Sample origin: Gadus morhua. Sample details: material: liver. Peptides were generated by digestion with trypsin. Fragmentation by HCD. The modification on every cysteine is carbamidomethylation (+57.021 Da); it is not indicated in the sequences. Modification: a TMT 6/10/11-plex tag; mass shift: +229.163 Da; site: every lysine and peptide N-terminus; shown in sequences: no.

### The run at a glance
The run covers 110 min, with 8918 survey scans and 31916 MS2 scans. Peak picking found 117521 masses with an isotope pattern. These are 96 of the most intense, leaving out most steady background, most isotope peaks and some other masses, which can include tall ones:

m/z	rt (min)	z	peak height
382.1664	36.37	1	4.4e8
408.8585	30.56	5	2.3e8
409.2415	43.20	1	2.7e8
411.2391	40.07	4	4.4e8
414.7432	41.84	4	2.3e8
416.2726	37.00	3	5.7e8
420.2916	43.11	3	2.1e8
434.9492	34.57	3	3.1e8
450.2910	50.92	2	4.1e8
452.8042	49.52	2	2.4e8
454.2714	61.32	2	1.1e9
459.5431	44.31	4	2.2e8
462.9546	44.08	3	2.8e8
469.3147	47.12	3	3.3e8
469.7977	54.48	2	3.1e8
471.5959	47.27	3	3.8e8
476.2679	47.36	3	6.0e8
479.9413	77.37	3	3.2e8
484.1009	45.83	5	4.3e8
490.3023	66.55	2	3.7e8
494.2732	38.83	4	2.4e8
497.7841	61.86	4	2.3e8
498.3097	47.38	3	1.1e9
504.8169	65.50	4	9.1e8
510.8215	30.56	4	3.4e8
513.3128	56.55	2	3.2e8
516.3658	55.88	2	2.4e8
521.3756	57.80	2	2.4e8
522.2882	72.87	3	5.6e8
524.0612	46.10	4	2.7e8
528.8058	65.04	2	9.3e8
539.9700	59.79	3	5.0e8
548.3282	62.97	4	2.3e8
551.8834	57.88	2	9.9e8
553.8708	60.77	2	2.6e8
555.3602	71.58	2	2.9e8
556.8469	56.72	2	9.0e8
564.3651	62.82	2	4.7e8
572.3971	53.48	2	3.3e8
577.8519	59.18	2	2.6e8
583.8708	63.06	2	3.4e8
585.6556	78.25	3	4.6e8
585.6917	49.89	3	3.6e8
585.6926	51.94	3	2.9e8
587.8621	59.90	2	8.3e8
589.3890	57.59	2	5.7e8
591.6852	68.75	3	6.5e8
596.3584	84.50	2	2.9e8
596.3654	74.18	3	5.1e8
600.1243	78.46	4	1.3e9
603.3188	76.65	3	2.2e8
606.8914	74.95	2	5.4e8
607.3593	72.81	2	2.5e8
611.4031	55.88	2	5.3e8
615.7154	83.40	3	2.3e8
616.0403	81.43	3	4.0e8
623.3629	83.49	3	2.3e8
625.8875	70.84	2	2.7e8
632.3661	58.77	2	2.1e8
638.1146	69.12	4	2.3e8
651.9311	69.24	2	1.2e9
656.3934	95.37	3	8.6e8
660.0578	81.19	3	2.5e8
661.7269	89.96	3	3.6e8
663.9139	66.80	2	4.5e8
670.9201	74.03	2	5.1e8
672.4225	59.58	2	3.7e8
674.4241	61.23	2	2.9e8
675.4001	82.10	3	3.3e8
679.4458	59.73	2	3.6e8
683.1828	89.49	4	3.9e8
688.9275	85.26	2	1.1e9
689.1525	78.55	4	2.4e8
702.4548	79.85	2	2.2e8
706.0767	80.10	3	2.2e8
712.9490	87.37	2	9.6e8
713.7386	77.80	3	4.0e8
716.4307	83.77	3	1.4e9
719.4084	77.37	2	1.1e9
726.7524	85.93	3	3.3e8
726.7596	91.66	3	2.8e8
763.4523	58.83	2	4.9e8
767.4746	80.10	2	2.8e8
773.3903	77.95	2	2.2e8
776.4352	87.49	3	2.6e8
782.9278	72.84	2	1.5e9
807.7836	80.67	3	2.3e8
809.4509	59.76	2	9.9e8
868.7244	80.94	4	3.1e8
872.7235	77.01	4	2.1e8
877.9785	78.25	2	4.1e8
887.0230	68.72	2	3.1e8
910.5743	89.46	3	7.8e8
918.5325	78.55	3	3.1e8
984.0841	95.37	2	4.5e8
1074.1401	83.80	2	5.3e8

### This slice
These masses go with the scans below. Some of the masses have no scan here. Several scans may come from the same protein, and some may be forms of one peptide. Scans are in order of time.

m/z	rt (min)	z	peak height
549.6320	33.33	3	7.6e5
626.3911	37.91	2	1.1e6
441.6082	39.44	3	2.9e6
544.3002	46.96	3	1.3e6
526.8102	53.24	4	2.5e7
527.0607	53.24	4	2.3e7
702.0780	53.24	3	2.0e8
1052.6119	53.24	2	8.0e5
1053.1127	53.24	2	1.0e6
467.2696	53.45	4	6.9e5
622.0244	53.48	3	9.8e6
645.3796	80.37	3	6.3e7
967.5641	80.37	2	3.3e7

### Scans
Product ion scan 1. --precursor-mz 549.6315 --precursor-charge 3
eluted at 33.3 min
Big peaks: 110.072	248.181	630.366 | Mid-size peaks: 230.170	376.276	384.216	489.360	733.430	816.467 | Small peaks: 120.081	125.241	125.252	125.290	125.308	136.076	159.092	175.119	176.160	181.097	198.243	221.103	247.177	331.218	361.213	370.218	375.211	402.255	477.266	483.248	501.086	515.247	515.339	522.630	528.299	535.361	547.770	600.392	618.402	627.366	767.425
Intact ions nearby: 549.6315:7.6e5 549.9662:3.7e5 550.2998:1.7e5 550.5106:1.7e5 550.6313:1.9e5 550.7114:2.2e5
Likeliest peptide: TALDHM(ox)DEIK
Probability correct: 99%
From: Hemoglobin subunit beta-1 (hbb1, P84610) (or a close relative)
What each peak is:
110.072,immonium H
630.366,b4
230.170,whole tag
376.276,y1
733.430,y4
489.360,y2
384.216,b5 2+
816.467,y5-CH4SO
618.402,y3
515.339,b3
528.299,p-CH4SO 3+
402.255,b2
600.392,y3-H2O
331.218,b1
375.211,b5-H2O 2+
767.425,b5
515.247,b7 2+

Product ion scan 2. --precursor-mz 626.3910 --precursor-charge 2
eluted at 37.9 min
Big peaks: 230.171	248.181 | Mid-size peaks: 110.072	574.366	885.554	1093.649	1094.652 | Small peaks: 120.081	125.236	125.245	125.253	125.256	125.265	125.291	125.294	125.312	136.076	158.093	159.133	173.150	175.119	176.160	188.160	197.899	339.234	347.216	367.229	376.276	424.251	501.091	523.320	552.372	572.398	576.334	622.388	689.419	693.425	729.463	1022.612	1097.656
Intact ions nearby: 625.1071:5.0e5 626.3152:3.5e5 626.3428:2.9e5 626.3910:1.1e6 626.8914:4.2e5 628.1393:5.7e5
Likeliest peptide: HGVVALTGLR
Probability correct: 99%
From: Hemoglobin subunit beta-1 (hbb1, P84610) (or a close relative)
What each peak is:
230.171,whole tag
110.072,immonium H
885.554,y9
175.119,y1
693.425,b5
367.229,b1
523.320,b3
622.388,b4
339.234,a1
347.216,b5 2+
729.463,y7
158.093,y1-NH3
424.251,b2

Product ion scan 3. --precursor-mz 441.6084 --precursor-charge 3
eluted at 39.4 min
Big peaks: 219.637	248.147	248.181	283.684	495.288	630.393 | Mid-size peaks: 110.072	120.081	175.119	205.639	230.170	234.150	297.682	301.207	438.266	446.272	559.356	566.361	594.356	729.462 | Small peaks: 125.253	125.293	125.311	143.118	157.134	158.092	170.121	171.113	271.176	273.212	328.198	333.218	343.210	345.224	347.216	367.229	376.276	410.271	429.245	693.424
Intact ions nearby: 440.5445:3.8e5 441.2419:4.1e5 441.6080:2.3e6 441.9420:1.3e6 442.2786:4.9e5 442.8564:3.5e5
Against scan 2, this peptide measures about 71.04 Da heavier. The peaks in common include scan 2's y1 and y7. Moved by the same mass: that scan's b1 to 438.266 (b2 here), b2 to 495.288 (b3 here), b3 to 594.356 (b4 here), b4 to 693.424 (b5 here).
Likeliest peptide: AHGVVALTGLR
Probability correct: 99%
From: Hemoglobin subunit beta-1 (hbb1, P84610) (or a close relative)
What each peak is:
495.288,b3
219.637,b2 2+
630.393,y6
248.147,b3 2+
594.356,b4
230.170,whole tag
559.356,y5
729.462,y7
446.272,y4
110.072,immonium H
175.119,y1
297.682,b4 2+
301.207,b1
438.266,b2
566.361,a4
345.224,y3
429.245,y4-NH3
347.216,b5 2+
158.092,y1-NH3
328.198,y3-NH3
273.212,a1
171.113,internal VA
410.271,a2
143.118,internal VA-CO
693.424,b5
271.176,y2-NH3

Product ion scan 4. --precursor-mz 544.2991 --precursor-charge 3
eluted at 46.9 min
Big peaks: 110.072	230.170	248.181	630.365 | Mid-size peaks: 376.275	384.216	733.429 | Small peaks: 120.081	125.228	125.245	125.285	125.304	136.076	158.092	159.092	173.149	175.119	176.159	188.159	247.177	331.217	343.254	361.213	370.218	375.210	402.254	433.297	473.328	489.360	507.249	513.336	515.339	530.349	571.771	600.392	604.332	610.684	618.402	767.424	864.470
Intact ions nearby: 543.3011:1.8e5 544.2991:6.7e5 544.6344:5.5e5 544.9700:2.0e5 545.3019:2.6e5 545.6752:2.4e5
Compared with scan 1, this peptide measures about 16.00 Da lighter. The peaks in common include that scan's b3, b4, b5, b5 2+, y1, y2, y3 and y4. Shifted by that mass, divided by the ion's charge: that scan's b7 2+ to 507.249.
Likeliest peptide: TALDHMDEIK
Probability correct: 99%
From: Hemoglobin subunit beta-1 (hbb1, P84610) (or a close relative)
What each peak is:
110.072,immonium H
630.365,b4
230.170,whole tag
376.275,y1
733.429,y4
384.216,b5 2+
489.360,y2
618.402,y3
864.470,y5
507.249,b7 2+
767.424,b5
402.254,b2
515.339,b3
331.217,b1
600.392,y3-H2O
375.210,b5-H2O 2+
571.771,b8 2+

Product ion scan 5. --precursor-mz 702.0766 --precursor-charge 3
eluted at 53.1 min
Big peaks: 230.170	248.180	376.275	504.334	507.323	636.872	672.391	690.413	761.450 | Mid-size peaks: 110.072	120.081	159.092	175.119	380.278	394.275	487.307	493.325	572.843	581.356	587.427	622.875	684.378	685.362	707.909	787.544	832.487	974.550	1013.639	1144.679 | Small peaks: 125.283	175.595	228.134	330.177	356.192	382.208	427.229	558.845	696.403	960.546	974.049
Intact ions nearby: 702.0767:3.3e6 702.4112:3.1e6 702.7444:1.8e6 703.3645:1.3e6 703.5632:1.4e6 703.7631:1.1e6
Likeliest peptide: KLSPEMQAAWQK
Probability correct: 99%
From: Hemoglobin subunit beta-1 (hbb1, P84610) (or a close relative)
What each peak is:
636.872,b7 2+
507.323,b5 2+
504.334,y2
690.413,y3
376.275,y1
672.391,b8 2+
230.170,whole tag
761.450,y4
572.843,b6 2+
832.487,y5
394.275,b3 2+
707.909,b9 2+
159.092,immonium W
787.544,b3
1013.639,b5
487.307,y2-NH3
587.427,b1
1144.679,b6
960.546,y6
696.403,p-NH3 3+

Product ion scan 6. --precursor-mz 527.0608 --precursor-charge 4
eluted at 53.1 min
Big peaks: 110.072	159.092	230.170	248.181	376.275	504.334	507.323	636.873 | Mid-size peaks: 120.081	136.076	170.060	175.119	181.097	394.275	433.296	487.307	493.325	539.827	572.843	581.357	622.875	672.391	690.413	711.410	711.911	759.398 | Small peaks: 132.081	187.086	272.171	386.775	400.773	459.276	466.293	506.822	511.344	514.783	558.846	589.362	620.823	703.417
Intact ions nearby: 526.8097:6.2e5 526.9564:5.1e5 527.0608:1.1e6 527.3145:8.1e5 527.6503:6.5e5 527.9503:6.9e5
Likeliest peptide: KLSPEMQAAWQK as its M+1 isotope
Probability correct: 99%
From: Hemoglobin subunit beta-1 (hbb1, P84610) (or a close relative)
What each peak is:
507.323,b5 2+
376.275,y1
504.334,y2
159.092,immonium W
636.873,b7 2+
230.170,whole tag
572.843,b6 2+
690.413,y3
487.307,y2-NH3
672.391,b8 2+
759.398,y11 2+
394.275,b3 2+

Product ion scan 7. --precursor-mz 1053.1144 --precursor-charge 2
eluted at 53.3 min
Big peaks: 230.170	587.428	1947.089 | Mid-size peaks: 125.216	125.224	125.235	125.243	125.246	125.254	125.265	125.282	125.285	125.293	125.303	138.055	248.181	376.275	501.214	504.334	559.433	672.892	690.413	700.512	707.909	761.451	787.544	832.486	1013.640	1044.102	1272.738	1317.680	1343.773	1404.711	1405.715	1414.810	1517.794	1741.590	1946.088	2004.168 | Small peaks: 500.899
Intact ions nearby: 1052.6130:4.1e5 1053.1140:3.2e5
Likeliest peptide: KLSPEMQAAWQK as its M+1 isotope
Probability correct: 99%
From: Hemoglobin subunit beta-1 (hbb1, P84610) (or a close relative)
What each peak is:
230.170,whole tag
587.428,b1
376.275,y1
504.334,y2
690.413,y3
700.512,b2
787.544,b3
1414.810,b9
1317.680,y9
761.451,y4
707.909,b9 2+
1044.102,p-NH3 2+
1343.773,b8
1517.794,y11
832.486,y5
1013.640,b5
1405.715,y10 iso1
559.433,a1
1272.738,b7
1404.711,y10

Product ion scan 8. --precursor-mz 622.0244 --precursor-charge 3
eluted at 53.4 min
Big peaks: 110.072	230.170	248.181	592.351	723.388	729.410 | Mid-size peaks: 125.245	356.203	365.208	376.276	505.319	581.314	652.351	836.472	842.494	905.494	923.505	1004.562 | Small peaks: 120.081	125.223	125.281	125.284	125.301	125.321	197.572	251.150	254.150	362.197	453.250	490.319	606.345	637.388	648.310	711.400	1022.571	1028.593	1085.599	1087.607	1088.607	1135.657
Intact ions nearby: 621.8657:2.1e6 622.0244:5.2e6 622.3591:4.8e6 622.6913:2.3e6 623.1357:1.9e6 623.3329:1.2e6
Likeliest peptide: STYAALSVLHSEK
Probability correct: 99%
From: Hemoglobin subunit beta-1 (hbb1, P84610) (or a close relative)
What each peak is:
592.351,y3
723.388,b5
110.072,immonium H
729.410,y4
230.170,whole tag
652.351,b4
905.494,b7-H2O
923.505,b7
836.472,b6
376.276,y1
365.208,y4 2+
505.319,y2
1004.562,b8-H2O
842.494,y5
356.203,y4-H2O 2+
581.314,b3
1135.657,b9
1022.571,b8
251.150,internal LH
711.400,y4-H2O
1028.593,y7

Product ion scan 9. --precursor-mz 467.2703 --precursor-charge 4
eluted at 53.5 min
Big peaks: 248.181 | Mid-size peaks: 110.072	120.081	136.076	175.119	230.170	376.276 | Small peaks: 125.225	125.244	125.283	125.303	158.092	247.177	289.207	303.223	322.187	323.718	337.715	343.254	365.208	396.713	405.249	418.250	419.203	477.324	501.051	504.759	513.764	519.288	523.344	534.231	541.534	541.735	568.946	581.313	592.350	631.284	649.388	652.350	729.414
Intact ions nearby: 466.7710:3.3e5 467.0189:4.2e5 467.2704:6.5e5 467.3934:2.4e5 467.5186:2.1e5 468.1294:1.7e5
Likeliest peptide: STYAALSVLHSEK as its M+2 isotope
Probability correct: 99%
From: Hemoglobin subunit beta-1 (hbb1, P84610) (or a close relative)
What each peak is:
230.170,whole tag
110.072,immonium H
376.276,y1
136.076,immonium Y
592.350,y3
418.250,b2
652.350,b4
581.313,b3
729.414,y4
365.208,y4 2+
289.207,a1

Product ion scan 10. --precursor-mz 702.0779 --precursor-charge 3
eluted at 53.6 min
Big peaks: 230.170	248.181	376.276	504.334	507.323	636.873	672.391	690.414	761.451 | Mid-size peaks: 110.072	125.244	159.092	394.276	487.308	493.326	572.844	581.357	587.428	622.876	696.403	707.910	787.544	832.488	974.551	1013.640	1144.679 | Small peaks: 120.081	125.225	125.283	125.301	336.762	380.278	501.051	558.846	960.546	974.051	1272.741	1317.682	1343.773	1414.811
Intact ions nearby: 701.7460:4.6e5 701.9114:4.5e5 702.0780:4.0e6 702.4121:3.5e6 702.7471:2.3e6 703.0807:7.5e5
Same precursor as scan 5. The peaks in common include scan 5's b8 2+, b9 2+, y1, y2, y3, y4, y5 and y6.
Likeliest peptide: KLSPEMQAAWQK
Probability correct: 99%
From: Hemoglobin subunit beta-1 (hbb1, P84610) (or a close relative)
What each peak is:
636.873,b7 2+
507.323,b5 2+
376.276,y1
504.334,y2
690.414,y3
230.170,whole tag
672.391,b8 2+
761.451,y4
572.844,b6 2+
832.488,y5
394.276,b3 2+
707.910,b9 2+
159.092,immonium W
787.544,b3
487.308,y2-NH3
1013.640,b5
587.428,b1
1144.679,b6
696.403,p-NH3 3+
1317.682,y9
960.546,y6
1414.811,b9
1272.741,b7
1343.773,b8

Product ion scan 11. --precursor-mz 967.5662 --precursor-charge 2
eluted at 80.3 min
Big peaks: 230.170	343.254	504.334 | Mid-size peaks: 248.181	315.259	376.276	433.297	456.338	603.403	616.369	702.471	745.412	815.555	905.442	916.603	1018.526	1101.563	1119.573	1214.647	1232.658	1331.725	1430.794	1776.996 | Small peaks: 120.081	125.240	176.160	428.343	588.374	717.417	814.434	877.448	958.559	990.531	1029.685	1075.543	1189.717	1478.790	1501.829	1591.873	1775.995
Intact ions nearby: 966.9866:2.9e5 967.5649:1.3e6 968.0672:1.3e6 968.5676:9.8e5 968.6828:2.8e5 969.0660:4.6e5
Likeliest peptide: LLCECLTIVVAGK
Probability correct: 99%
From: Hemoglobin subunit beta-1 (hbb1, P84610) (or a close relative)
What each peak is:
230.170,whole tag
343.254,b1
504.334,y3
433.297,y2
603.403,y4
1119.573,b7
702.471,y5
456.338,b2
905.442,b5
1331.725,b9
745.412,b4
315.259,a1
376.276,y1
1018.526,b6
1232.658,b8
916.603,y7
815.555,y6
616.369,b3
1101.563,b7-H2O
1214.647,b8-H2O
1430.794,b10
877.448,a5
1189.717,y9
1478.790,y11
1029.685,y8
717.417,a4
990.531,a6
588.374,a3
1591.873,y12
428.343,a2
1501.829,b11
958.559,p-H2O 2+

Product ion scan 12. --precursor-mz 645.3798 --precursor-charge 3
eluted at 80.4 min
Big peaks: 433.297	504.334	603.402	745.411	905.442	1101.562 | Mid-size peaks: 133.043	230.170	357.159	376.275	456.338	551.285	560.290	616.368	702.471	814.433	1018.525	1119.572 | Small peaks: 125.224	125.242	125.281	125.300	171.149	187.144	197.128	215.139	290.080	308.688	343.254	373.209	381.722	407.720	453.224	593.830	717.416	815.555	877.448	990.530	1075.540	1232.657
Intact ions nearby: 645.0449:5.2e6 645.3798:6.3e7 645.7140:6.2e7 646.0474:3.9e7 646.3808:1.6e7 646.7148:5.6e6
Same neutral mass as scan 11, in a different charge state and at about the same time. Recurring here: scan 11's b7, b8, y1, y2, y3, y4, y5 and y6.
Likeliest peptide: LLCECLTIVVAGK
Probability correct: 99%
From: Hemoglobin subunit beta-1 (hbb1, P84610) (or a close relative)
What each peak is:
433.297,y2
504.334,y3
603.402,y4
745.411,b4
1101.562,b7-H2O
905.442,b5
702.471,y5
1119.572,b7
456.338,b2
616.368,b3
1018.525,b6
230.170,whole tag
133.043,immonium C(cam)
376.275,y1
877.448,a5
343.254,b1
197.128,internal LT-H2O
215.139,internal LT
815.555,y6
717.416,a4
1232.657,b8
290.080,internal CE
990.530,a6
187.144,internal LT-CO

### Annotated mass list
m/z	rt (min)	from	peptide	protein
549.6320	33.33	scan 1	TALDHM(ox)DEIK	hbb1 (or a close relative)
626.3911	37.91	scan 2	HGVVALTGLR	hbb1 (or a close relative)
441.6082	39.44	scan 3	AHGVVALTGLR	hbb1 (or a close relative)
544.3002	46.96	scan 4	TALDHMDEIK	hbb1 (or a close relative)
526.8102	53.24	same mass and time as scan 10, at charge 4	KLSPEMQAAWQK	hbb1 (or a close relative)
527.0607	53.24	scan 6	KLSPEMQAAWQK as its M+1 isotope	hbb1 (or a close relative)
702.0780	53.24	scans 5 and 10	KLSPEMQAAWQK	hbb1 (or a close relative)
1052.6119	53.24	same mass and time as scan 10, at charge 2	KLSPEMQAAWQK	hbb1 (or a close relative)
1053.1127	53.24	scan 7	KLSPEMQAAWQK as its M+1 isotope	hbb1 (or a close relative)
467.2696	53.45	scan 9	STYAALSVLHSEK as its M+2 isotope	hbb1 (or a close relative)
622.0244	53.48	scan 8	STYAALSVLHSEK	hbb1 (or a close relative)
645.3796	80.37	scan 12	LLCECLTIVVAGK	hbb1 (or a close relative)
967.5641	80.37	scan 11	LLCECLTIVVAGK	hbb1 (or a close relative)

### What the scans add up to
- Scans 1, 2, 3, 4, 5, 6, 7, 8, 9, 10, 11 and 12: 6 peptides of Hemoglobin subunit beta-1 (hbb1, P84610). These scans cover residues 63-96, 106-118 and 122-133 of its 147 residues.